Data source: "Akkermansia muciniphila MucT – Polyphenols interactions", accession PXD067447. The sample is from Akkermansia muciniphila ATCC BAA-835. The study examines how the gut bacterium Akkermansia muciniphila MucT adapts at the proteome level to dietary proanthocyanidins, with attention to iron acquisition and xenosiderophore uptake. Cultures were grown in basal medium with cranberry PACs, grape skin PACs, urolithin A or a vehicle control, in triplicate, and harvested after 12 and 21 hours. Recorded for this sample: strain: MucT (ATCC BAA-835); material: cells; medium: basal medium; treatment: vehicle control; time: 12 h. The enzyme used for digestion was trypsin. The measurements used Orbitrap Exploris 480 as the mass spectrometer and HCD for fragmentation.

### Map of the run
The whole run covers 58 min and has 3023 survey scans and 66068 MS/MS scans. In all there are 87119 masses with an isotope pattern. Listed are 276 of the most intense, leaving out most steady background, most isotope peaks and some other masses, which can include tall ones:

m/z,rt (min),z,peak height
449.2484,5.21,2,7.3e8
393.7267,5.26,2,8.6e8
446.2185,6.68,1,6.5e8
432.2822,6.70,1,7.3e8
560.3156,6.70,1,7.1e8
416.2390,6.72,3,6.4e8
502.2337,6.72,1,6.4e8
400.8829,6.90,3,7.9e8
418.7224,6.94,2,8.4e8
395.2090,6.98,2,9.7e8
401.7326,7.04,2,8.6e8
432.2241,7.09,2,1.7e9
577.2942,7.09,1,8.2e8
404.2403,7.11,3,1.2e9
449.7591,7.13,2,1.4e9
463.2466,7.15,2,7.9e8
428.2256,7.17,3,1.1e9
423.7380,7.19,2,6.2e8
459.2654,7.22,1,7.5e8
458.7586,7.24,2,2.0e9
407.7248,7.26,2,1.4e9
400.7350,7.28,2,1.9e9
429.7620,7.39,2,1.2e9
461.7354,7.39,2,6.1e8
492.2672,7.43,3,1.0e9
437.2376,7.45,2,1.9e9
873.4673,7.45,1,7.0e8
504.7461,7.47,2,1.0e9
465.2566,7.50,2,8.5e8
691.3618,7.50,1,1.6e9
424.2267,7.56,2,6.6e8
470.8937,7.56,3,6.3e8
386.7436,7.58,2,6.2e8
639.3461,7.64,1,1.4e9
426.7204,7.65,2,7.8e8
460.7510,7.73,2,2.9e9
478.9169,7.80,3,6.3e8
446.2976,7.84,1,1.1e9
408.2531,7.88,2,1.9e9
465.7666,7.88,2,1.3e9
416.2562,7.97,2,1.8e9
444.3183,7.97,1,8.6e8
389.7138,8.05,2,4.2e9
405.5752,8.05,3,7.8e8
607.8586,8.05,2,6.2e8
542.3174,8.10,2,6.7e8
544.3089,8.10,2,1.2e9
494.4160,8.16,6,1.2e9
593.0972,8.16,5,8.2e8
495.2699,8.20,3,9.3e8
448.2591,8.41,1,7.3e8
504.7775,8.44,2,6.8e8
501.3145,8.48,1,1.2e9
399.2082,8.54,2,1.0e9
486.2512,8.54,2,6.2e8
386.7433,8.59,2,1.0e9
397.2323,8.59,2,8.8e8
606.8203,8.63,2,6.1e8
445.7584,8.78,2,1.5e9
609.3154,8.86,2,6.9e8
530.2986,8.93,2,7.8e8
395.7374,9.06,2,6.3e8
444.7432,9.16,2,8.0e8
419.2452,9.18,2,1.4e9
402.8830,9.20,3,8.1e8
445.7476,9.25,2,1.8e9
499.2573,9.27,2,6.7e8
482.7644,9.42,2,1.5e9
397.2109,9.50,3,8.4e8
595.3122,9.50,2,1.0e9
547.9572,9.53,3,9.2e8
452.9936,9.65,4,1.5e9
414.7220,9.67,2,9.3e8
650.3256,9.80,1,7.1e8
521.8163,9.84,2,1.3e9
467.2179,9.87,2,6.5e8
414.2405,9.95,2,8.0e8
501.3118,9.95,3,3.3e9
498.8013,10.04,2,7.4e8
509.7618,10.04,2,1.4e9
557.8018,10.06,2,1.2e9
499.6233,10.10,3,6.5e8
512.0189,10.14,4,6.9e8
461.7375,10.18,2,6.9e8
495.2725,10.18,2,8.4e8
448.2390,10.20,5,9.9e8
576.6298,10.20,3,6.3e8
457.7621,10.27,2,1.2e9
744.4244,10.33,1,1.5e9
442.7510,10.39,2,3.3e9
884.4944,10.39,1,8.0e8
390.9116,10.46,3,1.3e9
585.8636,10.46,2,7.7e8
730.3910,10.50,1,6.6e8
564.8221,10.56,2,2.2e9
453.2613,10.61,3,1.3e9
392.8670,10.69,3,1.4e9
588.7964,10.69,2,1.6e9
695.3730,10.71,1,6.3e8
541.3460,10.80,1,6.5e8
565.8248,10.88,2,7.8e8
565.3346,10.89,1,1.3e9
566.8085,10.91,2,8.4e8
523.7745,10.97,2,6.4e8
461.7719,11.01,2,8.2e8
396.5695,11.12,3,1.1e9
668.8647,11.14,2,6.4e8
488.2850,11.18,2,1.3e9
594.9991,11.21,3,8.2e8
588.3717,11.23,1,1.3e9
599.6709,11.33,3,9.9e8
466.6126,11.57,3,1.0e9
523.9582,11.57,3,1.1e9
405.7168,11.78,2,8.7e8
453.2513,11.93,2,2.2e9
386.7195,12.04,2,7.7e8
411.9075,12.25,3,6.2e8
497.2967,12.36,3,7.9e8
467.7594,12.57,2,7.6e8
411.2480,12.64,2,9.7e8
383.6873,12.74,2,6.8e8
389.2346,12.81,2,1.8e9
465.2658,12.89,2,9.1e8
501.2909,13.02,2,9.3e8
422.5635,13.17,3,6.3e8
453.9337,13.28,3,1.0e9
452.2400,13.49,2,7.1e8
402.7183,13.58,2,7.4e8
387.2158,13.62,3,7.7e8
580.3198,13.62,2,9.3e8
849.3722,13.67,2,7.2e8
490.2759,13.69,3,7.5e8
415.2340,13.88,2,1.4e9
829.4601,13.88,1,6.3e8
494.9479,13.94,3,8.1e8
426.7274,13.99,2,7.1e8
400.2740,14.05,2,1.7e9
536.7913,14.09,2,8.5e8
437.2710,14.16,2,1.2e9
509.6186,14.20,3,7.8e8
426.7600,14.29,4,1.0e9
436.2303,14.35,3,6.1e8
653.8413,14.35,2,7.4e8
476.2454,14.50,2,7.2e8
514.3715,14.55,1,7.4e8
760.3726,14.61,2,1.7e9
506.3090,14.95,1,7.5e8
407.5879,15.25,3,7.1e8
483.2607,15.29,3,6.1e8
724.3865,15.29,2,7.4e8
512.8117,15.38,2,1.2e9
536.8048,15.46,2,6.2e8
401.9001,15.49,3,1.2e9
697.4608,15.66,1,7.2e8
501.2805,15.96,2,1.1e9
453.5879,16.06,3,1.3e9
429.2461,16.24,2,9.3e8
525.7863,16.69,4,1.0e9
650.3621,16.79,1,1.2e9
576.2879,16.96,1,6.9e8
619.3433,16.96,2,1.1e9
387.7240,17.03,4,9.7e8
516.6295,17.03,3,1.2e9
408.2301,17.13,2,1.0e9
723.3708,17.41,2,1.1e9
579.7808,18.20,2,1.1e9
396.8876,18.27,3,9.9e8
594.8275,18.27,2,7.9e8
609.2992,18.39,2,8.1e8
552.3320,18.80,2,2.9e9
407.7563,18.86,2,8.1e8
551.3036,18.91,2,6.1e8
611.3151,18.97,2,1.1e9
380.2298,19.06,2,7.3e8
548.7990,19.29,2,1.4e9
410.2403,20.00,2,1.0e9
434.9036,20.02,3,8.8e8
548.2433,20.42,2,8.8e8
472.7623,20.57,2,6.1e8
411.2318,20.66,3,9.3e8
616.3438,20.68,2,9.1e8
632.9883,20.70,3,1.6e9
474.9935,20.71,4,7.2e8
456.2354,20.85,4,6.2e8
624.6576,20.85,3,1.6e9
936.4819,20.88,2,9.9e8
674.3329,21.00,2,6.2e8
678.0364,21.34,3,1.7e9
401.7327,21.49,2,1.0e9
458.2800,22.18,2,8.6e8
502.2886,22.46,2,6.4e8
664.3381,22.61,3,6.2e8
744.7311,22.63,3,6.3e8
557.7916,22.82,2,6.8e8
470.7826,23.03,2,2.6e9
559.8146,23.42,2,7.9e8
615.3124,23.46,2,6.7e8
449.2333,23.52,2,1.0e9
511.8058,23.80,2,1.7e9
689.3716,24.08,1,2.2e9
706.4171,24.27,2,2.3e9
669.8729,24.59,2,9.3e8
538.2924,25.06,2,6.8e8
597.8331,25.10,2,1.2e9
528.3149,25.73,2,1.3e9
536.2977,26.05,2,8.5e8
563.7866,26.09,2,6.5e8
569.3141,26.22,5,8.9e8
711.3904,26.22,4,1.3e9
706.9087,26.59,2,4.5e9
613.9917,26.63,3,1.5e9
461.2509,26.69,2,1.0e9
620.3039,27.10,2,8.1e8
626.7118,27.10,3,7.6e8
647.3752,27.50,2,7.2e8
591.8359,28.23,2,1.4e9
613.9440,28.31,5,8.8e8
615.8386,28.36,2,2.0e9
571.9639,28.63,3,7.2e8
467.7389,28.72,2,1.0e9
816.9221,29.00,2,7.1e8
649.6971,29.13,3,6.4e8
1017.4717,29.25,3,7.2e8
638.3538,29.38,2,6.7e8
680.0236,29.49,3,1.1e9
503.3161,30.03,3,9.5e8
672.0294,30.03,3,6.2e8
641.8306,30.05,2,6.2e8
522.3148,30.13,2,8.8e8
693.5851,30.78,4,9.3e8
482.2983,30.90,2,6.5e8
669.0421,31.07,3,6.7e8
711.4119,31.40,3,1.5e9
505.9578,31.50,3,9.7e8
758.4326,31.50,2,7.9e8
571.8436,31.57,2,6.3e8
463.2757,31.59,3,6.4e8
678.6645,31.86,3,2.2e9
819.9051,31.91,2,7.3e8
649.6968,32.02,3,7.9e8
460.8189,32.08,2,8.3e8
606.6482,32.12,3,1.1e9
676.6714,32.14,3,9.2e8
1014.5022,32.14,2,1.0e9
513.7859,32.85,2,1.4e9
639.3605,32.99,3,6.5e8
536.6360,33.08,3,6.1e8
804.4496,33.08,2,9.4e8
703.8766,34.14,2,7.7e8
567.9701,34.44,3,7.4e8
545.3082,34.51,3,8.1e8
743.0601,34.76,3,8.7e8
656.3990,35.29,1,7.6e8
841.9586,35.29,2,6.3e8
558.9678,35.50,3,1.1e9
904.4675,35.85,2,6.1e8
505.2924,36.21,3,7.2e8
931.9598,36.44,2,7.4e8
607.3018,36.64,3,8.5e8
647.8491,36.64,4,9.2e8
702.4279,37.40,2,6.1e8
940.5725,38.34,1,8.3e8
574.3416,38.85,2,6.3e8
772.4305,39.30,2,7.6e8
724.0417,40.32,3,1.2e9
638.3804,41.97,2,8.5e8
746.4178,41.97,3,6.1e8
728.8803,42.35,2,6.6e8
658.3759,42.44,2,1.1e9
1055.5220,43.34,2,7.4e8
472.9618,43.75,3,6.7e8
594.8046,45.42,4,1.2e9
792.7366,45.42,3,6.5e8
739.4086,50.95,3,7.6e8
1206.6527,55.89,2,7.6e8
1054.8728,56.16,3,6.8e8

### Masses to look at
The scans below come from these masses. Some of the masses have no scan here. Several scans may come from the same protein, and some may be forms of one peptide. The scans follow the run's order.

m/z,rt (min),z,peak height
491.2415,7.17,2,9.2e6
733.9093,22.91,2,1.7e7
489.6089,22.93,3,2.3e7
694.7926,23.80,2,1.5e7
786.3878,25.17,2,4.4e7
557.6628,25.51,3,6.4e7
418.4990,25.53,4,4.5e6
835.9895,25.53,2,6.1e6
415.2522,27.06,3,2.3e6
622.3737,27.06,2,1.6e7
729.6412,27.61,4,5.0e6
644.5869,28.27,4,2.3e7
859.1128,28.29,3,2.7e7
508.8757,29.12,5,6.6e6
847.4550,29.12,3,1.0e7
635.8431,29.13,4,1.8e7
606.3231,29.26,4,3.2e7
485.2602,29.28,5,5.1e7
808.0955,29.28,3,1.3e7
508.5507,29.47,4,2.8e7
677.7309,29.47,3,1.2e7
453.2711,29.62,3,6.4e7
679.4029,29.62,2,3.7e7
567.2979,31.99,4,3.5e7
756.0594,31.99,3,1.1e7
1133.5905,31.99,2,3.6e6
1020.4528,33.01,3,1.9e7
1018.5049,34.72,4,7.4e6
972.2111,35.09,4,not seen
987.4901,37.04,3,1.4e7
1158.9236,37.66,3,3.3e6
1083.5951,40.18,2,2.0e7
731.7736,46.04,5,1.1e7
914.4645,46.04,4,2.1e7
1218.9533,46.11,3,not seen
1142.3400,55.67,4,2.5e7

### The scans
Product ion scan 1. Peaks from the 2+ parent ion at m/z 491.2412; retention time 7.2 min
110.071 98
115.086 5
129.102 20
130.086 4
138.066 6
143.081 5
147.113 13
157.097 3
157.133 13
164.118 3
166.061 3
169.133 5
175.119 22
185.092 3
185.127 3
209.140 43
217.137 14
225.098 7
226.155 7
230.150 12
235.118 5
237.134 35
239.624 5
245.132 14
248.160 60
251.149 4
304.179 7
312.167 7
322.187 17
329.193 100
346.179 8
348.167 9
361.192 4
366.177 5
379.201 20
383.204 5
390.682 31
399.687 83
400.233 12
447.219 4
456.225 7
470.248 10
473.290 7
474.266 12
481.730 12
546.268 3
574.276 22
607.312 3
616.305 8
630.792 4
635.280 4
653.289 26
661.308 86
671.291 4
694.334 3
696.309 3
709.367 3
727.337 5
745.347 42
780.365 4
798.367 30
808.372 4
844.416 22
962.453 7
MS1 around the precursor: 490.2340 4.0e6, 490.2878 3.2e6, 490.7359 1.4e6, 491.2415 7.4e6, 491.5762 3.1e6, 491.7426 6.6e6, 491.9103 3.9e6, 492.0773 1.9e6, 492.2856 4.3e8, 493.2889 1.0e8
ID: HVEATDPGR (99%)
Peak assignments:
m/z 110.071: H immonium
m/z 175.119: y1
m/z 209.140: a2
m/z 237.134: b2
m/z 312.167: y3-NH3
m/z 329.193: y3
m/z 348.167: b3-H2O
m/z 366.177: b3
m/z 616.305: y6
m/z 635.280: b6-H2O
m/z 653.289: b6
m/z 727.337: y7-H2O
m/z 745.347: y7
m/z 844.416: y8

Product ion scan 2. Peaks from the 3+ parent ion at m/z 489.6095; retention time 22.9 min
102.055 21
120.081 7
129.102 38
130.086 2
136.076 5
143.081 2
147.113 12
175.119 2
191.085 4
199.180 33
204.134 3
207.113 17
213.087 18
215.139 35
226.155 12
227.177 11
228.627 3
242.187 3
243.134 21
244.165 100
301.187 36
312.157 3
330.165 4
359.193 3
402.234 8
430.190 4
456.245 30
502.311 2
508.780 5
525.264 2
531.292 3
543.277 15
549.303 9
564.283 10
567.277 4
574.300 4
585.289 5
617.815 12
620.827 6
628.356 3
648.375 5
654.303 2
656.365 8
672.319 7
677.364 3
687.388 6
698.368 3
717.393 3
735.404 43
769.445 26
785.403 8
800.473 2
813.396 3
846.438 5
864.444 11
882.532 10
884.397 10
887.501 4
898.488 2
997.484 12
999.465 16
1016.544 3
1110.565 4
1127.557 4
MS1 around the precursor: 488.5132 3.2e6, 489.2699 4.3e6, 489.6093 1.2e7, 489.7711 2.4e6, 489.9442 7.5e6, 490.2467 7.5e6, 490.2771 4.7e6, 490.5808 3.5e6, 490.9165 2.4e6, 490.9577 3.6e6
ID: LLIKGEDLEPDPK (99%)
Peak assignments:
m/z 102.055: E immonium
m/z 129.102: y1-H2O
m/z 130.086: y1-NH3
m/z 147.113: y1
m/z 199.180: a2
m/z 226.155: y2-H2O
m/z 227.177: b2
m/z 228.627: y4(2+)
m/z 244.165: y2
m/z 359.193: y3
m/z 456.245: y4
m/z 564.283: y10(2+)
m/z 567.277: y5-H2O
m/z 585.289: y5
m/z 620.827: y11(2+)
m/z 677.364: y12(2+)
m/z 698.368: y6
m/z 769.445: b7
m/z 813.396: y7
m/z 882.532: b8
m/z 999.465: y9
m/z 1127.557: y10

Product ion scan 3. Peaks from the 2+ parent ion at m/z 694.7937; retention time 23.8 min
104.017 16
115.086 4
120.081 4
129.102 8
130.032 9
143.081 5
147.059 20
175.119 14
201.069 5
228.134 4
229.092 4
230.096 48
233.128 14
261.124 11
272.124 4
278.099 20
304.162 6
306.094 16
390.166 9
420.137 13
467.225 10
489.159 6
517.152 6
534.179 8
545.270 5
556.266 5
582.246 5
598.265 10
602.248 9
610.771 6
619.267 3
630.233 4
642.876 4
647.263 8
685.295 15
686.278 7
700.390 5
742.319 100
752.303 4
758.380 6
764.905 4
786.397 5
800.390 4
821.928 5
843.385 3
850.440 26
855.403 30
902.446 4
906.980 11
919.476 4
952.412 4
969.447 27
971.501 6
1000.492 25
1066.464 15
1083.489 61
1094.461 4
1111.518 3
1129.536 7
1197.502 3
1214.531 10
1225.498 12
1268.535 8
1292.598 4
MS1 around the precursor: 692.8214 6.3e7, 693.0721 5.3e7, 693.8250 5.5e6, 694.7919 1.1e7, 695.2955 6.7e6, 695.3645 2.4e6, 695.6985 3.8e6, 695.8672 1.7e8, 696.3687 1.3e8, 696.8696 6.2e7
ID: C(pam)MNNLGSMYER (90%)
Peak assignments:
m/z 147.059: a1
m/z 175.119: y1
m/z 228.134: internal NL
m/z 229.092: internal NN
m/z 278.099: a2
m/z 304.162: y2
m/z 306.094: b2
m/z 420.137: b3
m/z 467.225: y3
m/z 517.152: b4-NH3
m/z 534.179: b4
m/z 598.265: y4
m/z 619.267: a5
m/z 630.233: b5-NH3
m/z 647.263: b5
m/z 685.295: y5
m/z 686.278: prec-NH3(2+)
m/z 742.319: y6
m/z 855.403: y7
m/z 952.412: y8-NH3
m/z 969.447: y8
m/z 1066.464: y9-NH3
m/z 1083.489: y9
m/z 1197.502: y10-NH3
m/z 1214.531: y10

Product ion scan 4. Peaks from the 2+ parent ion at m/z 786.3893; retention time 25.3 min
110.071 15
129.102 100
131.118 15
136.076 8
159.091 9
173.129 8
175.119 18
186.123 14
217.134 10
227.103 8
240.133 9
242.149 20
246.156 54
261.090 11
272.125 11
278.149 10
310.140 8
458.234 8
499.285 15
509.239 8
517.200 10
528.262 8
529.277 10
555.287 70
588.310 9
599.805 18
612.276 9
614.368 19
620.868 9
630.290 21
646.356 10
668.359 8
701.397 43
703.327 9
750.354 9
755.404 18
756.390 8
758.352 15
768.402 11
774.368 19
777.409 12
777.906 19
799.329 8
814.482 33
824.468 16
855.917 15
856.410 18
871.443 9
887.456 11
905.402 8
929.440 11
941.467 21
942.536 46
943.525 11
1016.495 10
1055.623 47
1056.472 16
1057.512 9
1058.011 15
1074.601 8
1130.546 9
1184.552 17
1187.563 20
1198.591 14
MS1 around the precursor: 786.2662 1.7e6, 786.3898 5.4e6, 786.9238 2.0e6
ID: AAELGNEDALANVER (90%)
Peak assignments:
m/z 175.119: y1
m/z 272.125: b3
m/z 588.310: y5
m/z 701.397: y6
m/z 755.404: y7-NH3
m/z 887.456: y8
m/z 1016.495: y9
m/z 1130.546: y10
m/z 1187.563: y11
Further peaks fit a co-eluting peptide: LQKEFPDWKQDGESLPPDAR, 3+, precursor 786.06. Ions: b2 242.149, y2 246.156, y4 458.234, b4 499.285, y5 555.287, b5 646.356, y9 941.467, y11 1184.552

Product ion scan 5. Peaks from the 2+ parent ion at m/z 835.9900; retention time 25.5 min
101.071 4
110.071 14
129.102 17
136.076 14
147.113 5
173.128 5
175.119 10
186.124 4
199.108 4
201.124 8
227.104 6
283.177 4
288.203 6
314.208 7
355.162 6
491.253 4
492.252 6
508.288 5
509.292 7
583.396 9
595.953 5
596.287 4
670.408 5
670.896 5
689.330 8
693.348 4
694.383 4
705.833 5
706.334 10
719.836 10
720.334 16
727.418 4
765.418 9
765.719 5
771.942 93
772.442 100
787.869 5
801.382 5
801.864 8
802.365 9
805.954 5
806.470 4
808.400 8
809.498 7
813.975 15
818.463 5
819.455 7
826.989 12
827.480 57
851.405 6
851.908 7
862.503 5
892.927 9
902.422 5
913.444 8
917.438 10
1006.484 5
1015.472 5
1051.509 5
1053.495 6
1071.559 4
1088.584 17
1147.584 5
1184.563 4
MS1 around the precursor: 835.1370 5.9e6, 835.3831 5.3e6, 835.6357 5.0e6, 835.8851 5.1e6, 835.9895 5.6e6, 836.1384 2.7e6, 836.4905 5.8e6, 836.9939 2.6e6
ID: TVLLRPELFNRGGAK (99%)
Peak assignments:
m/z 129.102: y1-H2O
m/z 147.113: y1
m/z 173.128: a2
m/z 201.124: b2
m/z 314.208: b3
m/z 583.396: b5
m/z 670.408: b11(2+)
m/z 727.418: b13(2+)
m/z 809.498: b7
m/z 826.989: prec-H2O(2+)
m/z 827.480: prec-NH3(2+)
m/z 862.503: y8
m/z 1071.559: y10-NH3
m/z 1088.584: y10

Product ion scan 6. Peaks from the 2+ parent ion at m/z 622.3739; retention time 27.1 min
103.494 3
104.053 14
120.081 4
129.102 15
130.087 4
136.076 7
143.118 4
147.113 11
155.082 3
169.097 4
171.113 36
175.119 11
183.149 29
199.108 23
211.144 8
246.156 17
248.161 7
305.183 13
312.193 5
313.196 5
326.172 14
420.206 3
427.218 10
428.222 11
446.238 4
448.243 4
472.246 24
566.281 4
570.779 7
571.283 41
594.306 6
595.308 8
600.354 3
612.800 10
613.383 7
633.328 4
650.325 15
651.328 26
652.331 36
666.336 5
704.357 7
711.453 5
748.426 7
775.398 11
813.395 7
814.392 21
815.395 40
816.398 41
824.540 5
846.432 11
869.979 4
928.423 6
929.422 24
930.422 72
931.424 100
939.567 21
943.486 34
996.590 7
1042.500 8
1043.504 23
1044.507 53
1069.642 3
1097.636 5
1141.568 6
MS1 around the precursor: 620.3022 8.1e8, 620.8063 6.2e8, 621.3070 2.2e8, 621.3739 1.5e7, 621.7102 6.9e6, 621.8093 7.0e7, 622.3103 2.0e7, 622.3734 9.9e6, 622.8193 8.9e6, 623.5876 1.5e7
ID: TNIRLLLDGTK (90%)
Peak assignments:
m/z 129.102: y1-H2O
m/z 130.087: y1-NH3
m/z 147.113: y1
m/z 248.161: y2
m/z 305.183: y3
m/z 420.206: y4
m/z 711.453: b6
m/z 824.540: b7
m/z 939.567: b8
m/z 996.590: b9
m/z 1069.642: a10
m/z 1097.636: b10

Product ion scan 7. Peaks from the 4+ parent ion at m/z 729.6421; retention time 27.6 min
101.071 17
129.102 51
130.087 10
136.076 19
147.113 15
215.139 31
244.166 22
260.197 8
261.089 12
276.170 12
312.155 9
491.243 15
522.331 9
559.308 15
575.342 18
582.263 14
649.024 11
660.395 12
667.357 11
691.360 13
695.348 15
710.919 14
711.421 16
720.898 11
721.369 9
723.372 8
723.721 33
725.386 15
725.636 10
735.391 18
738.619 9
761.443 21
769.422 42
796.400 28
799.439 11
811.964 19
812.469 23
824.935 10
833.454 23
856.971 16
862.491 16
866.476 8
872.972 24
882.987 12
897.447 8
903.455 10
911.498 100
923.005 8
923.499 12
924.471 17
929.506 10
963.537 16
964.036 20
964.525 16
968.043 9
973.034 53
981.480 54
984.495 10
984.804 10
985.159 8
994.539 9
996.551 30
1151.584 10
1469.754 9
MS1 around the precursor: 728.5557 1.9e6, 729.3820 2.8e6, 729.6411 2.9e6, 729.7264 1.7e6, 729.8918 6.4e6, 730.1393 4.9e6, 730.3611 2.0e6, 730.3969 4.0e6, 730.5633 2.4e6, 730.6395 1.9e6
ID: LARYYEQGIGVQPNRELYKDYVLK (99%)
Peak assignments:
m/z 101.071: Q immonium
m/z 129.102: y1-H2O
m/z 130.087: y1-NH3
m/z 136.076: Y immonium
m/z 147.113: y1
m/z 260.197: y2
m/z 491.243: b8(2+)
m/z 522.331: y4
m/z 667.357: b5
m/z 720.898: y11(2+)
m/z 725.386: prec-NH3(4+)
m/z 725.636: prec-NH3(4+) M+1
m/z 769.422: y12(2+)
m/z 796.400: b6
m/z 824.935: y13-NH3(2+)
m/z 833.454: y13(2+)
m/z 882.987: y14(2+)
m/z 911.498: y15(2+)
m/z 968.043: y16(2+)
m/z 981.480: b8
m/z 996.551: y17(2+)
m/z 1151.584: b10

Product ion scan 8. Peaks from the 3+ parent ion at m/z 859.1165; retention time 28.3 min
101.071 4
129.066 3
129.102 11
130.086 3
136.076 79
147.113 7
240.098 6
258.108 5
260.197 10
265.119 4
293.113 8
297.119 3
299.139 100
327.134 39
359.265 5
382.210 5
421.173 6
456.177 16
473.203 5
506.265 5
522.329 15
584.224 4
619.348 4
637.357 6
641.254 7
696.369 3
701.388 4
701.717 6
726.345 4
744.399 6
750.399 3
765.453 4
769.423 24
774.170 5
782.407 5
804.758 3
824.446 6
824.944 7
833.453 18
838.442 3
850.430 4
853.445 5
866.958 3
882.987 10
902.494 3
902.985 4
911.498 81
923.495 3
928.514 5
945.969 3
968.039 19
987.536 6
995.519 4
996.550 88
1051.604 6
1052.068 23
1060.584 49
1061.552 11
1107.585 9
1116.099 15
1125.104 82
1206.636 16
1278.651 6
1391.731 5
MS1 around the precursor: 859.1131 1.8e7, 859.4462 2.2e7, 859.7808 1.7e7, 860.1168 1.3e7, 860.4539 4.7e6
Compared with scan 7, the neutral mass is about 340.21 Da lighter. Shared peaks include scan 7's y2, y4, y12(2+), y13(2+), y14(2+), y15(2+), y16(2+) and y17(2+). Shifted by that mass: scan 7's b8 to 641.254 (b5 here).
ID: YYEQGIGVQPNRELYKDYVLK (99%)
Peak assignments:
m/z 101.071: Q immonium
m/z 129.102: y1-H2O
m/z 130.086: y1-NH3
m/z 136.076: Y immonium
m/z 147.113: y1
m/z 240.098: internal EQ-H2O
m/z 258.108: internal EQ
m/z 260.197: y2
m/z 265.119: internal YE-CO
m/z 293.113: internal YE
m/z 299.139: a2
m/z 327.134: b2
m/z 359.265: y3
m/z 382.210: internal GVQP
m/z 421.173: internal YEQ
m/z 456.177: b3
m/z 506.265: internal KDYV
m/z 522.329: y4
m/z 619.348: y5-H2O
m/z 637.357: y5
m/z 641.254: b5
m/z 750.399: y19(3+)
m/z 765.453: y6
m/z 769.423: y12(2+)
m/z 804.758: y20(3+)
m/z 824.446: y13-H2O(2+)
m/z 824.944: y13-NH3(2+)
m/z 833.453: y13(2+)
m/z 853.445: prec-NH3(3+)
m/z 882.987: y14(2+)
m/z 902.494: y15-H2O(2+)
m/z 902.985: y15-NH3(2+)
m/z 911.498: y15(2+)
m/z 928.514: y7
m/z 968.039: y16(2+)
m/z 987.536: y17-H2O(2+)
m/z 996.550: y17(2+)
m/z 1052.068: y18-NH3(2+)
m/z 1060.584: y18(2+)
m/z 1116.099: y19-H2O(2+)
m/z 1125.104: y19(2+)
m/z 1206.636: y20(2+)

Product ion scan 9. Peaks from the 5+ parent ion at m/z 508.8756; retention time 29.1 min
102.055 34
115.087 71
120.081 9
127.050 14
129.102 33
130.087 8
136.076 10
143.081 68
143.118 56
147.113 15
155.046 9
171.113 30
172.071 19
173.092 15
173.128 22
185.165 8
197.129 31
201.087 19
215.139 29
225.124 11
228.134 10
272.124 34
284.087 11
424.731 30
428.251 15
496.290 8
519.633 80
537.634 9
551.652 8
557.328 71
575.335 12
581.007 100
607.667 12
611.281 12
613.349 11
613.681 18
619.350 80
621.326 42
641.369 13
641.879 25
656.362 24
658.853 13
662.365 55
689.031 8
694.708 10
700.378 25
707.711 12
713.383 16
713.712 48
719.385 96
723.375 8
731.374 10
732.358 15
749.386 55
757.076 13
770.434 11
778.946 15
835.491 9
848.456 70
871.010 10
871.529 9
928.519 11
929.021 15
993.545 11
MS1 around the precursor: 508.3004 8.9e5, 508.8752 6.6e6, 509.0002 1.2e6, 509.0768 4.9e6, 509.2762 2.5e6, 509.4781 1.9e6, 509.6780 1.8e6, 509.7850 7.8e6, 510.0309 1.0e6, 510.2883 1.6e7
ID: AAELGNEDALANVERVREKLNTK (90%)
Peak assignments:
m/z 102.055: E immonium
m/z 115.087: a2
m/z 129.102: y1-H2O
m/z 130.087: y1-NH3
m/z 143.081: b2
m/z 143.118: internal LG-CO
m/z 147.113: y1
m/z 171.113: internal LG
m/z 172.071: internal GN
m/z 173.092: y3-NH3(2+)
m/z 201.087: internal AE
m/z 228.134: internal LN
m/z 272.124: b3
m/z 519.633: y13(3+)
m/z 557.328: y14(3+)
m/z 581.007: y15(3+)
m/z 619.350: y16(3+)
m/z 662.365: y17(3+)
m/z 700.378: y18(3+)
m/z 719.385: y19(3+)
m/z 757.076: y20(3+)
m/z 770.434: y13-NH3(2+)
m/z 778.946: y13(2+)
m/z 835.491: y14(2+)
m/z 871.010: y15(2+)
m/z 928.519: y16(2+)
m/z 929.021: y16(2+) M+1

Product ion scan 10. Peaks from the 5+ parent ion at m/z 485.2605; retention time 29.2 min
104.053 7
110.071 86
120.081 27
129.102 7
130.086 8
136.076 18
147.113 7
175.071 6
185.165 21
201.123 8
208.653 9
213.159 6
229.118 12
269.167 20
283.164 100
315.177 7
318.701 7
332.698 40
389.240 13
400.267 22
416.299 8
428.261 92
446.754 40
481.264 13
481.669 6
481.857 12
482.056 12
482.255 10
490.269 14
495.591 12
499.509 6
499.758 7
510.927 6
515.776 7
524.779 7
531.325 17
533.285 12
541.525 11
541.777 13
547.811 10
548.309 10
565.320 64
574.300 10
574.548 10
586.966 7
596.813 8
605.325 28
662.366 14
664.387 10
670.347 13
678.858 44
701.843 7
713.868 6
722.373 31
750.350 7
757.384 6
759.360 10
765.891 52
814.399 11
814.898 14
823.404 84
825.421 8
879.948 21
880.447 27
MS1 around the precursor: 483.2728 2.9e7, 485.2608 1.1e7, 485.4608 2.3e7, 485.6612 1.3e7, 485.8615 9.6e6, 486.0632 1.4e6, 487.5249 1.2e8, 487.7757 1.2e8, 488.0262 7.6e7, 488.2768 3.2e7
ID: RGTLHVLDSSFDRIYMDRLK (99%)
Peak assignments:
m/z 104.053: M immonium
m/z 110.071: H immonium
m/z 120.081: F immonium
m/z 129.102: y1-H2O
m/z 130.086: y1-NH3
m/z 136.076: Y immonium
m/z 147.113: y1
m/z 175.071: internal SS
m/z 185.165: internal VL-CO
m/z 201.123: internal LD-CO
m/z 208.653: y3(2+)
m/z 213.159: internal VL
m/z 229.118: internal LD
m/z 283.164: b5(2+)
m/z 315.177: b3
m/z 332.698: b6(2+)
m/z 389.240: b7(2+)
m/z 400.267: a4
m/z 416.299: y3
m/z 428.261: b4
m/z 446.754: b8(2+)
m/z 481.264: b9-H2O(2+)
m/z 481.857: prec-NH3(5+)
m/z 482.056: prec-NH3(5+) M+1
m/z 482.255: prec-NH3(5+) M+2
m/z 490.269: b9(2+)
m/z 495.591: b13(3+)
m/z 510.927: y12(3+)
m/z 524.779: b10-H2O(2+)
m/z 531.325: y4
m/z 533.285: b14(3+)
m/z 547.811: y8(2+)
m/z 548.309: y8(2+) M+1
m/z 565.320: b5
m/z 586.966: y14(3+)
m/z 596.813: y9-NH3(2+)
m/z 605.325: y9(2+)
m/z 662.366: y5
m/z 664.387: b6
m/z 670.347: y10-NH3(2+)
m/z 678.858: y10(2+)
m/z 713.868: y11-NH3(2+)
m/z 722.373: y11(2+)
m/z 757.384: y12-NH3(2+)
m/z 765.891: y12(2+)
m/z 814.399: y13-H2O(2+)
m/z 814.898: y13-H2O(2+) M+1
m/z 823.404: y13(2+)
m/z 825.421: y6
m/z 879.948: y14(2+)
m/z 880.447: y14(2+) M+1

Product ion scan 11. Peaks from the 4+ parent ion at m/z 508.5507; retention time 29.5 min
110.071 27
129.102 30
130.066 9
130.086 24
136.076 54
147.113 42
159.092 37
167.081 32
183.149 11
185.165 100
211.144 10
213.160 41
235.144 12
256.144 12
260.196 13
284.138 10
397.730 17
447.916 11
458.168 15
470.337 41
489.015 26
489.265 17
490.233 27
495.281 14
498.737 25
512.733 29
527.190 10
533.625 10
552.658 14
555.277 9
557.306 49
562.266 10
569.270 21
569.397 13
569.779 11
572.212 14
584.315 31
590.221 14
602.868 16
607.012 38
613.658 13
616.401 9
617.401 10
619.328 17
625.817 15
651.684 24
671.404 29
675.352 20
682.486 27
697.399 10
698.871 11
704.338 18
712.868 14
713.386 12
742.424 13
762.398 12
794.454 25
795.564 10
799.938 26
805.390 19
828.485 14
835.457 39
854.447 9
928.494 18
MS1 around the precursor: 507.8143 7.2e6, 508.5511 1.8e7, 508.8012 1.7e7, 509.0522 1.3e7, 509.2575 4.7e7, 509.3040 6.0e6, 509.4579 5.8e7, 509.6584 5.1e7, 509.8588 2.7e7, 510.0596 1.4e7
ID: IVYSNLHGTGGHIIVPLLK (99%)
Peak assignments:
m/z 110.071: H immonium
m/z 129.102: y1-H2O
m/z 130.086: y1-NH3
m/z 136.076: Y immonium
m/z 147.113: y1
m/z 185.165: a2
m/z 213.160: b2
m/z 260.196: y2
m/z 470.337: y4
m/z 552.658: y16(3+)
m/z 569.397: y5
m/z 602.868: y12(2+)
m/z 607.012: y17(3+)
m/z 671.404: y13(2+)
m/z 675.352: b13(2+)
m/z 682.486: y6
m/z 795.564: y7
m/z 828.485: y16(2+)
Further peaks fit a co-eluting peptide: QMTDNPWADIERKYPINSHVK, 5+, precursor 509.26. Ions: y5 584.315, b5 590.221, y6 697.399, y7 794.454

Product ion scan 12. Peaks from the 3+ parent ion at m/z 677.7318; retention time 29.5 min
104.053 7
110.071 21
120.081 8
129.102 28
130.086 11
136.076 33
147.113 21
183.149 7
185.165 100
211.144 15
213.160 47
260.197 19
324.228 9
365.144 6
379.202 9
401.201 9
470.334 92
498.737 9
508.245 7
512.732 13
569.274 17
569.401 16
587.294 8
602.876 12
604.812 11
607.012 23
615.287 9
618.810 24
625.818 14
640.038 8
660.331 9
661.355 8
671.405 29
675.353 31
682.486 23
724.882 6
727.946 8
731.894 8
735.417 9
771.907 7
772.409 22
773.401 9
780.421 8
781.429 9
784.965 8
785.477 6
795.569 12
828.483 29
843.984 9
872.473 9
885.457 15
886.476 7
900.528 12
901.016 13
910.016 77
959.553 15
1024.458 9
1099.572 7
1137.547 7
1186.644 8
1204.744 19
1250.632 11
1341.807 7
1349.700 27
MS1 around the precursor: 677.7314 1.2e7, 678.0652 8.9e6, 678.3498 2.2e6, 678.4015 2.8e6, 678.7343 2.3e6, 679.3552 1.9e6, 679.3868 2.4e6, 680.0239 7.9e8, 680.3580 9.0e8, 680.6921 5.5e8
The same neutral mass as scan 11, at another charge and at about the same time. Recurring here: scan 11's y4, y5, y6, y7, y12(2+), y13(2+), y16(2+) and y17(3+).
ID: IVYSNLHGTGGHIIVPLLK (99%)
Peak assignments:
m/z 110.071: H immonium
m/z 129.102: y1-H2O
m/z 130.086: y1-NH3
m/z 136.076: Y immonium
m/z 147.113: y1
m/z 183.149: internal PL-CO
m/z 185.165: a2
m/z 211.144: internal PL
m/z 213.160: b2
m/z 260.197: y2
m/z 324.228: internal PLL
m/z 365.144: internal YSN
m/z 470.334: y4
m/z 569.401: y5
m/z 602.876: y12(2+)
m/z 607.012: y17(3+)
m/z 618.810: b12(2+)
m/z 640.038: y18(3+)
m/z 671.405: y13(2+)
m/z 675.353: b13(2+)
m/z 682.486: y6
m/z 727.946: y14(2+)
m/z 731.894: b14(2+)
m/z 781.429: b15(2+)
m/z 784.965: y15(2+)
m/z 795.569: y7
m/z 828.483: y16(2+)
m/z 901.016: y17-H2O(2+)
m/z 910.016: y17(2+)
m/z 959.553: y18(2+)
m/z 1204.744: y12
m/z 1341.807: y13
m/z 1349.700: b13

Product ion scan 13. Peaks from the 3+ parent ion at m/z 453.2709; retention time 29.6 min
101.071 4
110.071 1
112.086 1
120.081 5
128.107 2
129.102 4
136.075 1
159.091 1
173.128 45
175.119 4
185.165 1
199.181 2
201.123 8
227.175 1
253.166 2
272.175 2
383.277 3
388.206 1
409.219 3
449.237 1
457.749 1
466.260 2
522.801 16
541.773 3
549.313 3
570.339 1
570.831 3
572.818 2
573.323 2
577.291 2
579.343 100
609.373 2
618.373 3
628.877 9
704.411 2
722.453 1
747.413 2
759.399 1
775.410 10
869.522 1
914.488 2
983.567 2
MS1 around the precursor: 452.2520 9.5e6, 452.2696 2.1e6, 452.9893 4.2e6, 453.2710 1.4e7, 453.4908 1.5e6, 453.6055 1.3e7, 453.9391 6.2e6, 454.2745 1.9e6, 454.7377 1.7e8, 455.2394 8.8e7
ID: TVLLRPELFNR (99%)
Peak assignments:
m/z 112.086: R-NH3 immonium
m/z 120.081: F immonium
m/z 173.128: a2
m/z 175.119: y1
m/z 199.181: internal LL-CO
m/z 201.123: b2
m/z 227.175: internal LL
m/z 383.277: internal LLR
m/z 388.206: y6(2+)
m/z 457.749: y7-NH3(2+)
m/z 466.260: y7(2+)
m/z 522.801: y8(2+)
m/z 549.313: y4
m/z 570.339: y9-H2O(2+)
m/z 570.831: y9-NH3(2+)
m/z 579.343: y9(2+)
m/z 628.877: y10(2+)
m/z 775.410: y6
m/z 914.488: y7-NH3

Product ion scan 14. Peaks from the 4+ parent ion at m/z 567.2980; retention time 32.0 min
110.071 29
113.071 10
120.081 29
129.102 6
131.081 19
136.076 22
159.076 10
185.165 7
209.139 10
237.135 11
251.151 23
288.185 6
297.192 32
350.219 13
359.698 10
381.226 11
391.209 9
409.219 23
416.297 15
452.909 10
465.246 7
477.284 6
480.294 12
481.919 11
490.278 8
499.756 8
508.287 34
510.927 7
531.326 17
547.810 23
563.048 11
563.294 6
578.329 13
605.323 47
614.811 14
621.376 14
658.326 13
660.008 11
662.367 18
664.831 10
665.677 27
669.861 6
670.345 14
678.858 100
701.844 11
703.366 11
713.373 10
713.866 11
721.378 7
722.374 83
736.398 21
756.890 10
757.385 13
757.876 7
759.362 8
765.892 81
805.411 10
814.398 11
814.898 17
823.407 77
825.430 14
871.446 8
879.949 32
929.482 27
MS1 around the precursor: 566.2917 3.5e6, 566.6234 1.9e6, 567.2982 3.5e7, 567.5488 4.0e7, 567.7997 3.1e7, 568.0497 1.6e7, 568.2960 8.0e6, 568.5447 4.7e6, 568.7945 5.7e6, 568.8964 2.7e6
Against scan 10, this peptide measures about 156.10 Da lighter. Shared peaks include scan 10's y8(2+), y9(2+), y10(2+), y11(2+), y12(2+), y12(3+), y13(2+) and y14(2+). Shifted by that mass: scan 10's b3 to 159.076 (b2 here), b5 to 409.219 (b4 here), b6 to 508.287 (b5 here).
ID: GTLHVLDSSFDRIYMDRLK (99%)
Peak assignments:
m/z 110.071: H immonium
m/z 120.081: F immonium
m/z 129.102: y1-H2O
m/z 131.081: a2
m/z 136.076: Y immonium
m/z 159.076: b2
m/z 209.139: internal HV-CO
m/z 237.135: internal HV
m/z 251.151: internal LH
m/z 350.219: internal LHV
m/z 359.698: b7-H2O(2+)
m/z 381.226: a4
m/z 391.209: b4-H2O
m/z 409.219: b4
m/z 416.297: y3
m/z 452.909: y10(3+)
m/z 465.246: internal HVLD
m/z 480.294: a5
m/z 481.919: y11(3+)
m/z 490.278: b5-H2O
m/z 508.287: b5
m/z 510.927: y12(3+)
m/z 531.326: y4
m/z 547.810: y8(2+)
m/z 563.048: prec-NH3(4+)
m/z 563.294: prec-NH3(4+) M+1
m/z 605.323: y9(2+)
m/z 621.376: b6
m/z 662.367: y5
m/z 664.831: b12(2+)
m/z 665.677: y16(3+)
m/z 669.861: y10-H2O(2+)
m/z 670.345: y10-NH3(2+)
m/z 678.858: y10(2+)
m/z 703.366: y17(3+)
m/z 713.373: y11-H2O(2+)
m/z 713.866: y11-NH3(2+)
m/z 721.378: b13(2+)
m/z 722.374: y11(2+)
m/z 736.398: b7
m/z 756.890: y12-H2O(2+)
m/z 757.385: y12-NH3(2+)
m/z 765.892: y12(2+)
m/z 805.411: b8-H2O
m/z 814.398: y13-H2O(2+)
m/z 814.898: y13-NH3(2+)
m/z 823.407: y13(2+)
m/z 825.430: y6
m/z 879.949: y14(2+)
m/z 929.482: y15(2+)

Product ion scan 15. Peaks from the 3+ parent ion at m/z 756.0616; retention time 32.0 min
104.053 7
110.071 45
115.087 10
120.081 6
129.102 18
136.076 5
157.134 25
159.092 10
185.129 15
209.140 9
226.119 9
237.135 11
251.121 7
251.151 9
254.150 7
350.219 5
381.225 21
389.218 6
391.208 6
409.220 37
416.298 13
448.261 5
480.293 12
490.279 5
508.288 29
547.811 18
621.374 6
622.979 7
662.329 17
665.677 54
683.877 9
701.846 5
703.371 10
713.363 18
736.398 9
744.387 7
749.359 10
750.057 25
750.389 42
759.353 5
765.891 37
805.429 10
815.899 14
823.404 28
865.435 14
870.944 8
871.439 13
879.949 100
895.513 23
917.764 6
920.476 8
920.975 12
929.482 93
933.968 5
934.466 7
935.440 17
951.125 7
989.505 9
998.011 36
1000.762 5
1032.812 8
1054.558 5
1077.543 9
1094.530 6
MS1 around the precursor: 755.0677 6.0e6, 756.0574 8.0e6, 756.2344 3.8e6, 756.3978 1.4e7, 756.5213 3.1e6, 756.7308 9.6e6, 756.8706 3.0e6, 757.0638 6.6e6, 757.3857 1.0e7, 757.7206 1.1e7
The same neutral mass as scan 14, in a different charge state and at about the same time. Shared peaks include that scan's y3, y8(2+), y12(2+), y13(2+), y14(2+), y15(2+), y16(3+) and y17(3+).
ID: GTLHVLDSSFDRIYMDRLK (90%)
Peak assignments:
m/z 104.053: M immonium
m/z 110.071: H immonium
m/z 120.081: F immonium
m/z 129.102: y1-H2O
m/z 136.076: Y immonium
m/z 209.140: internal HV-CO
m/z 237.135: internal HV
m/z 251.151: internal LH
m/z 254.150: b3-H2O
m/z 350.219: internal LHV
m/z 381.225: a4
m/z 391.208: b4-H2O
m/z 409.220: b4
m/z 416.298: y3
m/z 480.293: a5
m/z 490.279: b5-H2O
m/z 508.288: b5
m/z 547.811: y8(2+)
m/z 621.374: b6
m/z 665.677: y16(3+)
m/z 703.371: y17(3+)
m/z 736.398: b7
m/z 750.057: prec-H2O(3+)
m/z 750.389: prec-NH3(3+)
m/z 765.891: y12(2+)
m/z 805.429: b8-H2O
m/z 823.404: y13(2+)
m/z 870.944: y14-H2O(2+)
m/z 871.439: y14-NH3(2+)
m/z 879.949: y14(2+)
m/z 920.476: y15-H2O(2+)
m/z 920.975: y15-NH3(2+)
m/z 929.482: y15(2+)
m/z 989.505: y16-NH3(2+)
m/z 998.011: y16(2+)
m/z 1054.558: y17(2+)

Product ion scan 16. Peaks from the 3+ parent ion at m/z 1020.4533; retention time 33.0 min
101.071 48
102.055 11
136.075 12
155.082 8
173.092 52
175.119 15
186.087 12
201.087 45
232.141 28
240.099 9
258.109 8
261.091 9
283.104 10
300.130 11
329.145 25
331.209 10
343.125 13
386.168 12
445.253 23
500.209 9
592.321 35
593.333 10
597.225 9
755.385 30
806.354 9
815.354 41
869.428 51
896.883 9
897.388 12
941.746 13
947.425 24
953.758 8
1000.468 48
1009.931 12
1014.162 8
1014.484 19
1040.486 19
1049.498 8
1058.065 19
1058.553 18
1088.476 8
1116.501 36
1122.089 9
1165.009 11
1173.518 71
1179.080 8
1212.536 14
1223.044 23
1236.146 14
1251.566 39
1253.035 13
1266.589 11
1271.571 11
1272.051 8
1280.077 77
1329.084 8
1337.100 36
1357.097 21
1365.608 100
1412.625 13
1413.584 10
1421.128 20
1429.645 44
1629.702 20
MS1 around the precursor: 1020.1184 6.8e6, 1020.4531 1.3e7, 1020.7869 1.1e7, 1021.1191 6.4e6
ID: unassigned

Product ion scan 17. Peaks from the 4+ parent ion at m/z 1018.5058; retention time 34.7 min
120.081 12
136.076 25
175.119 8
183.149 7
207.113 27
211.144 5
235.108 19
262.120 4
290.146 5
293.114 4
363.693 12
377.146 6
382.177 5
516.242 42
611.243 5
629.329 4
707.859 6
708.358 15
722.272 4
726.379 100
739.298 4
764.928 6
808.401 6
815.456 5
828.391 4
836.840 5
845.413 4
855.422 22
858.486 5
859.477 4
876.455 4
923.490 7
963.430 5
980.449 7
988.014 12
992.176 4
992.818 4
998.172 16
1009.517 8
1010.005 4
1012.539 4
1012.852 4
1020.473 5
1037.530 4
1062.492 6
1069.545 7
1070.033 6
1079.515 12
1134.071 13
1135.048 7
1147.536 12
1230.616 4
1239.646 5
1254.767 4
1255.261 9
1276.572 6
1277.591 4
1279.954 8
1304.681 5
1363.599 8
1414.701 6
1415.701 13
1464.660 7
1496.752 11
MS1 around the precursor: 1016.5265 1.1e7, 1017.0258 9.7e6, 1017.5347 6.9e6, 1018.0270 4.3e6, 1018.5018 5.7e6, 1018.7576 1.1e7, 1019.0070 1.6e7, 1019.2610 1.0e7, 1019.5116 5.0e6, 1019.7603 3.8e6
ID: AYFNDGAQLVPPHDKAVIKEVNSLTSEEYEPLPEDR (90%)
Peak assignments:
m/z 120.081: F immonium
m/z 136.076: Y immonium
m/z 175.119: y1
m/z 183.149: internal PL-CO
m/z 207.113: a2
m/z 211.144: internal PL
m/z 235.108: b2
m/z 262.120: internal FN
m/z 290.146: y2
m/z 293.114: internal EY
m/z 363.693: y6(2+)
m/z 377.146: internal FND
m/z 382.177: b3
m/z 516.242: y4
m/z 611.243: b5
m/z 629.329: y5
m/z 722.272: b7-NH3
m/z 726.379: y6
m/z 855.422: y7
m/z 963.430: b9-NH3
m/z 980.449: b9
m/z 998.172: y26(3+)
m/z 1062.492: b10-NH3
m/z 1079.515: b10
m/z 1147.536: y9
m/z 1230.616: y33(3+)
m/z 1276.572: y10
m/z 1363.599: y11
m/z 1464.660: y12
m/z 1496.752: y26(2+)

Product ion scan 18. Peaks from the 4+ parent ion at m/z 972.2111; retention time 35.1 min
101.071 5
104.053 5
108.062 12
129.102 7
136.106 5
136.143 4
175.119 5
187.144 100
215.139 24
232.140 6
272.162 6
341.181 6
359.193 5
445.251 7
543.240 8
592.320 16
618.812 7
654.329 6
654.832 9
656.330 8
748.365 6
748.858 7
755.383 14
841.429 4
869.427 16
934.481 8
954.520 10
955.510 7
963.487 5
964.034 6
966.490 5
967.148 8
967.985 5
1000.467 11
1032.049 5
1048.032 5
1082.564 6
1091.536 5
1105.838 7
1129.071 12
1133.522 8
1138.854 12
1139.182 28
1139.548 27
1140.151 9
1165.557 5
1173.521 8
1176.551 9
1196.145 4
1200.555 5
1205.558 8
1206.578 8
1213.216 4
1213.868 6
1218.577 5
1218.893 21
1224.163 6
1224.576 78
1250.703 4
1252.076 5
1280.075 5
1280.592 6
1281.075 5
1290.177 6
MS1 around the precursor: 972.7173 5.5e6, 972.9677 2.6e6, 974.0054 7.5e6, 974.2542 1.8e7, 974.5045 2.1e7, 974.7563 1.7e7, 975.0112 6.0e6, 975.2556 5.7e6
ID: TIGSIVTRAEQGNGGVNGRPEYPCVGT(-h2o)ACM(ox)NYFNVGR (30%)
Peak assignments:
m/z 101.071: Q immonium
m/z 104.053: M immonium
m/z 108.062: y2-NH3(2+)
m/z 175.119: y1
m/z 187.144: a2
m/z 215.139: b2
m/z 232.140: y2
m/z 272.162: b3
m/z 341.181: b4-H2O
m/z 359.193: b4
m/z 445.251: y4
m/z 592.320: y5
m/z 755.383: y6
m/z 869.427: y7
m/z 934.481: b19(2+)
m/z 1105.838: y31(3+)
m/z 1129.071: b22(2+)
m/z 1138.854: y32(3+)
m/z 1139.182: y32(3+) M+1
m/z 1173.521: y21(2+)
m/z 1176.551: y33(3+)
m/z 1205.558: y34(3+)
m/z 1218.893: b35(3+)
m/z 1224.576: y35(3+)
m/z 1280.075: y24(2+)

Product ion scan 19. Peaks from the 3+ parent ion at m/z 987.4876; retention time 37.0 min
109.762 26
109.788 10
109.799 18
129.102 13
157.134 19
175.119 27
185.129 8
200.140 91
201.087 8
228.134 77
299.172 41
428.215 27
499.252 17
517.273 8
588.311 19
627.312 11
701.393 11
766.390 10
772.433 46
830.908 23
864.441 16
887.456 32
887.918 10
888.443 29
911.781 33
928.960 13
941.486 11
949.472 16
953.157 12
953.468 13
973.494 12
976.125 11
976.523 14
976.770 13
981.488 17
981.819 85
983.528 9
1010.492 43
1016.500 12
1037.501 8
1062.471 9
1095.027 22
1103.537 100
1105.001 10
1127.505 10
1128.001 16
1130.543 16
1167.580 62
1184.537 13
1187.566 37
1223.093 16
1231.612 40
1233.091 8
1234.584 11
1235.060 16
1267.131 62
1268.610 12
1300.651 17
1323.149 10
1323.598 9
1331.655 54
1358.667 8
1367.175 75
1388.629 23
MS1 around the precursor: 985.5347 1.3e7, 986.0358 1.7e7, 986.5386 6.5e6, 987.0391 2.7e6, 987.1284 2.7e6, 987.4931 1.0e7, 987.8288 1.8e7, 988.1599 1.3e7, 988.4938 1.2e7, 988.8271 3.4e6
Relative to scan 4, this peptide measures about 1388.68 Da heavier. Shared peaks include scan 4's y1, y5, y6, y8, y9, y10 and y11.
ID: NLAEAQKWYERAAELGNEDALANVER (99%)
Peak assignments:
m/z 157.134: internal LA-CO
m/z 175.119: y1
m/z 185.129: internal LA
m/z 200.140: a2
m/z 201.087: internal AE
m/z 228.134: b2
m/z 299.172: b3
m/z 428.215: b4
m/z 499.252: b5
m/z 517.273: y4
m/z 588.311: y5
m/z 627.312: b6
m/z 701.393: y6
m/z 766.390: b13(2+)
m/z 772.433: y7
m/z 830.908: b14(2+)
m/z 864.441: y16(2+)
m/z 887.456: y8
m/z 911.781: y24(3+)
m/z 928.960: y17(2+)
m/z 941.486: b8
m/z 949.472: y25(3+)
m/z 981.488: prec-H2O(3+)
m/z 981.819: prec-NH3(3+)
m/z 1010.492: y18(2+)
m/z 1016.500: y9
m/z 1037.501: b18(2+)
m/z 1095.027: b19(2+)
m/z 1103.537: y19(2+)
m/z 1130.543: y10
m/z 1167.580: y20(2+)
m/z 1187.566: y11
m/z 1223.093: y21-NH3(2+)
m/z 1231.612: y21(2+)
m/z 1267.131: y22(2+)
m/z 1300.651: y12
m/z 1323.149: y23-NH3(2+)
m/z 1331.655: y23(2+)
m/z 1358.667: y24-NH3(2+)
m/z 1367.175: y24(2+)

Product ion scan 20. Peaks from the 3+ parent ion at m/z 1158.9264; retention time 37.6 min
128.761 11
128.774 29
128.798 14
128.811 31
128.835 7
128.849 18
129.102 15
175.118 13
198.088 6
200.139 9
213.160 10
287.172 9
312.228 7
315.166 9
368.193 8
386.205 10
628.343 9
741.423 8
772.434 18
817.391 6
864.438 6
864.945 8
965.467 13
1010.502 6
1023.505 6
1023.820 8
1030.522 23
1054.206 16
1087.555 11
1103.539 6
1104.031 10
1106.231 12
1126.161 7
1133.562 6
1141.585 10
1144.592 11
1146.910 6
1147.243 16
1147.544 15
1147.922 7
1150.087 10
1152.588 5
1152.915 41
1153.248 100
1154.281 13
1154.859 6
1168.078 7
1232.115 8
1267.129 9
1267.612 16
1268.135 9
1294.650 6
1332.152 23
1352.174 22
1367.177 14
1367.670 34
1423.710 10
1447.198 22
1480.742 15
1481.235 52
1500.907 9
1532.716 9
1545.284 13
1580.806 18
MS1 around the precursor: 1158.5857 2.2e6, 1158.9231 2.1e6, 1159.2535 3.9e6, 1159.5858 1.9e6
ID: GTGVAKDLAEAQKWYERAAELGNEDALANVER (90%)
Peak assignments:
m/z 175.118: y1
m/z 198.088: b3-H2O
m/z 200.139: internal AK
m/z 287.172: a4
m/z 315.166: b4
m/z 368.193: b5-H2O
m/z 386.205: b5
m/z 772.434: y7
m/z 864.438: y16(2+)
m/z 864.945: y16(2+) M+1
m/z 1010.502: y18(2+)
m/z 1023.505: b19(2+)
m/z 1103.539: y19(2+)
m/z 1104.031: y19(2+) M+1
m/z 1106.231: y30(3+)
m/z 1141.585: b12
m/z 1144.592: b21(2+)
m/z 1152.915: prec-H2O(3+)
m/z 1153.248: prec-NH3(3+)
m/z 1267.129: y22(2+)
m/z 1294.650: b24(2+)
m/z 1352.174: b25(2+)
m/z 1367.177: y24(2+)
m/z 1367.670: y24(2+) M+1
m/z 1423.710: y25(2+)
m/z 1481.235: y26(2+)
m/z 1545.284: y27(2+)
m/z 1580.806: y28(2+)

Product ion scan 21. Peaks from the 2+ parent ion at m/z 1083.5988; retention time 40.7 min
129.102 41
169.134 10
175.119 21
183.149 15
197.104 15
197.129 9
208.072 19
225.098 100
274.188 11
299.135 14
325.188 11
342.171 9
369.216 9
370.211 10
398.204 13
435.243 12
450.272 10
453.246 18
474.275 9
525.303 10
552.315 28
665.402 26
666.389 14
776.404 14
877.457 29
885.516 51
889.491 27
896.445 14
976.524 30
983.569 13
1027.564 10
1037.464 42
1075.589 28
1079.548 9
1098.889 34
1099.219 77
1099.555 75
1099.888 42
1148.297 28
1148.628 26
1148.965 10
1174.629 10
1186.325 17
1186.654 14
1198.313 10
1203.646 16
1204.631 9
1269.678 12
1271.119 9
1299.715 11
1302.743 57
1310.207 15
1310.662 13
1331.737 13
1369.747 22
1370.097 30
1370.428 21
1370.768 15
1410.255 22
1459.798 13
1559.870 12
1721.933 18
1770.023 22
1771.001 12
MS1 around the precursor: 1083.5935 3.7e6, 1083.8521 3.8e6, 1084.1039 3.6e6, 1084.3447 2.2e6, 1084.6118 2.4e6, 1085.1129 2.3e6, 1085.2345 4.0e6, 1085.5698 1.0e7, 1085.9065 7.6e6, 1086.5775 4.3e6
ID: no confident match
Part of the spectrum fits: SHPINQVIPEGLKVTVTENTKVTVEGIDKQVVGQFAAEVR, 4+, precursor 1083.34. Ions: y1 175.119, b2 225.098, y2 274.188, b7 776.404, y8 877.457, b8 889.491, y9 976.524, y10 1075.589, y11 1203.646, y12 1331.737

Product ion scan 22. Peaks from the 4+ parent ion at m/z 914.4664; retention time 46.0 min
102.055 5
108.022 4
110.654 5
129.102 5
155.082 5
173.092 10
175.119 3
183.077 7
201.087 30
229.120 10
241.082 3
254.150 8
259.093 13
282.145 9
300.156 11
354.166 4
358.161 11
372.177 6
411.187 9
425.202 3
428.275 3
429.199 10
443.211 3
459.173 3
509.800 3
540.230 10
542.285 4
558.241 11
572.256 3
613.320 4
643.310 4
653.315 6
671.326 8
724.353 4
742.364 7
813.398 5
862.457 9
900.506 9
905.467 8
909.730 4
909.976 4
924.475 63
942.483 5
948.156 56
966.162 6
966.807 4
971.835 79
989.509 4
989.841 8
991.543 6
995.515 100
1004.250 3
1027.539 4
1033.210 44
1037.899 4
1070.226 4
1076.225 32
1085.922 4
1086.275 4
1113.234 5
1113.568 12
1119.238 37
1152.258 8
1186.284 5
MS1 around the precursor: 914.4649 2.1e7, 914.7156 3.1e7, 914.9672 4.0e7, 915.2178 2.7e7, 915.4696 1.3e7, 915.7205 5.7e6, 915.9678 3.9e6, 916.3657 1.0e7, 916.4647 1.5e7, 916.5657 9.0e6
ID: EAVEELAAAGEWQELNDRFYKTLAFGTGGLRGR (90%)
Peak assignments:
m/z 102.055: a1
m/z 173.092: a2
m/z 175.119: y1
m/z 183.077: b2-H2O
m/z 201.087: b2
m/z 229.120: internal VE
m/z 241.082: internal EE-H2O
m/z 259.093: internal EE
m/z 282.145: b3-H2O
m/z 300.156: b3
m/z 354.166: internal EEL-H2O
m/z 358.161: internal VEE
m/z 372.177: internal EEL
m/z 411.187: b4-H2O
m/z 429.199: b4
m/z 443.211: internal EELA
m/z 540.230: b5-H2O
m/z 558.241: b5
m/z 653.315: b6-H2O
m/z 671.326: b6
m/z 724.353: b7-H2O
m/z 742.364: b7
m/z 813.398: b8
m/z 862.457: y22(3+)
m/z 900.506: y16(2+)
m/z 905.467: y23(3+)
m/z 909.976: prec-H2O(4+)
m/z 924.475: y24(3+)
m/z 948.156: y25(3+)
m/z 971.835: y26(3+)
m/z 991.543: y10
m/z 995.515: y27(3+)
m/z 1033.210: y28(3+)
m/z 1076.225: y29(3+)
m/z 1119.238: y30(3+)
m/z 1152.258: y31(3+)

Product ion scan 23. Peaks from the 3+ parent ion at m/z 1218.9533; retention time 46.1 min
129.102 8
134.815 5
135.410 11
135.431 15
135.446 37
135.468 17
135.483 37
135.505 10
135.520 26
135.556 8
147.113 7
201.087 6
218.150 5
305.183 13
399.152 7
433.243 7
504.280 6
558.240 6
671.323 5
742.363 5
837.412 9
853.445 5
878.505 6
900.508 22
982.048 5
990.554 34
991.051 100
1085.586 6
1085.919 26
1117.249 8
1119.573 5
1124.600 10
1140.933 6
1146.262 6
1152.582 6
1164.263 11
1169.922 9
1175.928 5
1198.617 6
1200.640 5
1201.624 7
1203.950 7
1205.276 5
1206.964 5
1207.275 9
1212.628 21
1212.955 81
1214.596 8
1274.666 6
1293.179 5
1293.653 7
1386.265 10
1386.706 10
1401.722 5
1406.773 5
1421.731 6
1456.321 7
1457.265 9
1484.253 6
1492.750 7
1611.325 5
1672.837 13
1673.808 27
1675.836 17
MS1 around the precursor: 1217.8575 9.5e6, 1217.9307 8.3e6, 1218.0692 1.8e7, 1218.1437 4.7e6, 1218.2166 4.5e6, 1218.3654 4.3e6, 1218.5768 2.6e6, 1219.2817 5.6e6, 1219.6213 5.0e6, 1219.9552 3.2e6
The same neutral mass as scan 22, in a different charge state and at about the same time. Recurring here: that scan's b2, b5, b6, b7 and y16(2+).
ID: EAVEELAAAGEWQELNDRFYKTLAFGTGGLRGR (60%)
Peak assignments:
m/z 201.087: b2
m/z 558.240: b5
m/z 671.323: b6
m/z 742.363: b7
m/z 900.508: y16(2+)
m/z 1212.955: prec-H2O(3+)
m/z 1293.179: y22(2+)
m/z 1421.731: y25(2+)
m/z 1457.265: y26(2+)
m/z 1484.253: y27-NH3(2+)
m/z 1492.750: y27(2+)

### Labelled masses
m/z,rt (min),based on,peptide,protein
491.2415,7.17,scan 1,HVEATDPGR,Phosphoglucomutase/phosphomannomutase alpha/beta/alpha domain I (B2ULV5)
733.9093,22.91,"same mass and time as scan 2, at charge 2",LLIKGEDLEPDPK,Sel1 domain protein repeat-containing protein (B2UPU2)
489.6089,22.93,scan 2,LLIKGEDLEPDPK,Sel1 domain protein repeat-containing protein (B2UPU2)
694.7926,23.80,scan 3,C(pam)MNNLGSMYER,Sel1 domain protein repeat-containing protein (B2UPU2)
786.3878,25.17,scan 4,AAELGNEDALANVER,Sel1 domain protein repeat-containing protein (B2UPU2)
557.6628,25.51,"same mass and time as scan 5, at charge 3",TVLLRPELFNRGGAK,Phosphoglucomutase/phosphomannomutase alpha/beta/alpha domain I (B2ULV5)
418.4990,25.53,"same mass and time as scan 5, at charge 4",TVLLRPELFNRGGAK,Phosphoglucomutase/phosphomannomutase alpha/beta/alpha domain I (B2ULV5)
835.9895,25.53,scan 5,TVLLRPELFNRGGAK,Phosphoglucomutase/phosphomannomutase alpha/beta/alpha domain I (B2ULV5)
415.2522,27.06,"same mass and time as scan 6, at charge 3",TNIRLLLDGTK,Phosphoglucomutase/phosphomannomutase alpha/beta/alpha domain I (B2ULV5)
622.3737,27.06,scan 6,TNIRLLLDGTK,Phosphoglucomutase/phosphomannomutase alpha/beta/alpha domain I (B2ULV5)
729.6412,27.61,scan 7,LARYYEQGIGVQPNRELYKDYVLK,Sel1 domain protein repeat-containing protein (B2UPU2)
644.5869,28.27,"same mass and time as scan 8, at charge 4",YYEQGIGVQPNRELYKDYVLK,Sel1 domain protein repeat-containing protein (B2UPU2)
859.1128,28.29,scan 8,YYEQGIGVQPNRELYKDYVLK,Sel1 domain protein repeat-containing protein (B2UPU2)
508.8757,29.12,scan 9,AAELGNEDALANVERVREKLNTK,Sel1 domain protein repeat-containing protein (B2UPU2)
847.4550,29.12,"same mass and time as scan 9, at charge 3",AAELGNEDALANVERVREKLNTK,Sel1 domain protein repeat-containing protein (B2UPU2)
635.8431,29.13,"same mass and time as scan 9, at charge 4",AAELGNEDALANVERVREKLNTK,Sel1 domain protein repeat-containing protein (B2UPU2)
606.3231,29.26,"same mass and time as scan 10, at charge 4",RGTLHVLDSSFDRIYMDRLK,Phosphoglucomutase/phosphomannomutase alpha/beta/alpha domain I (B2ULV5)
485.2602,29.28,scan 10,RGTLHVLDSSFDRIYMDRLK,Phosphoglucomutase/phosphomannomutase alpha/beta/alpha domain I (B2ULV5)
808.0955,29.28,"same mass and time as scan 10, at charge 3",RGTLHVLDSSFDRIYMDRLK,Phosphoglucomutase/phosphomannomutase alpha/beta/alpha domain I (B2ULV5)
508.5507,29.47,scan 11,IVYSNLHGTGGHIIVPLLK,Phosphoglucomutase/phosphomannomutase alpha/beta/alpha domain I (B2ULV5)
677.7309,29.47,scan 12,IVYSNLHGTGGHIIVPLLK,Phosphoglucomutase/phosphomannomutase alpha/beta/alpha domain I (B2ULV5)
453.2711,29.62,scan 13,TVLLRPELFNR,Phosphoglucomutase/phosphomannomutase alpha/beta/alpha domain I (B2ULV5)
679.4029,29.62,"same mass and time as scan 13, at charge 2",TVLLRPELFNR,Phosphoglucomutase/phosphomannomutase alpha/beta/alpha domain I (B2ULV5)
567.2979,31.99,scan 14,GTLHVLDSSFDRIYMDRLK,Phosphoglucomutase/phosphomannomutase alpha/beta/alpha domain I (B2ULV5)
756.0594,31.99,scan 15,GTLHVLDSSFDRIYMDRLK,Phosphoglucomutase/phosphomannomutase alpha/beta/alpha domain I (B2ULV5)
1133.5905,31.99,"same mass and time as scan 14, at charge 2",GTLHVLDSSFDRIYMDRLK,Phosphoglucomutase/phosphomannomutase alpha/beta/alpha domain I (B2ULV5)
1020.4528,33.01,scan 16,unknown,-
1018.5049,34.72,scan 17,AYFNDGAQLVPPHDKAVIKEVNSLTSEEYEPLPEDR,Phosphoglucomutase/phosphomannomutase alpha/beta/alpha domain I (B2ULV5)
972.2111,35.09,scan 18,TIGSIVTRAEQGNGGVNGRPEYPCVGT(-h2o)ACM(ox)NYFNVGR (only a guess),"Phosphoglucomutase/phosphomannomutase alpha/beta/alpha domain I (B2ULV5), if the peptide is right"
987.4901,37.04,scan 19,NLAEAQKWYERAAELGNEDALANVER,Sel1 domain protein repeat-containing protein (B2UPU2)
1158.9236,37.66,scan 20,GTGVAKDLAEAQKWYERAAELGNEDALANVER,Sel1 domain protein repeat-containing protein (B2UPU2) (or a close relative)
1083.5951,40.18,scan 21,unknown,-
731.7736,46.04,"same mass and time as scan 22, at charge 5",EAVEELAAAGEWQELNDRFYKTLAFGTGGLRGR,Phosphoglucomutase/phosphomannomutase alpha/beta/alpha domain I (B2ULV5)
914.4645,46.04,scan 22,EAVEELAAAGEWQELNDRFYKTLAFGTGGLRGR,Phosphoglucomutase/phosphomannomutase alpha/beta/alpha domain I (B2ULV5)
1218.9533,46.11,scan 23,EAVEELAAAGEWQELNDRFYKTLAFGTGGLRGR (uncertain),"Phosphoglucomutase/phosphomannomutase alpha/beta/alpha domain I (B2ULV5), if the peptide is right"
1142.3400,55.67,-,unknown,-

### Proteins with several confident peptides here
- Scans 1, 5, 6, 10, 11, 12, 13, 14, 15, 17 and 22: 9 peptides of Phosphoglucomutase/phosphomannomutase alpha/beta/alpha domain I (Amuc_0155, B2ULV5). These scans cover residues 30-40, 46-78, 127-135 and 208-297 of its 651 residues. Scans 18 and 23 may belong here too.
- Scans 2, 3, 4, 7, 8, 9, 19 and 20: 8 peptides of Sel1 domain protein repeat-containing protein (Amuc_2163, B2UPU2). These scans cover residues 761-784, 800-812 and 868-918 of its 920 residues. 1 of the peptides could also come from a close relative.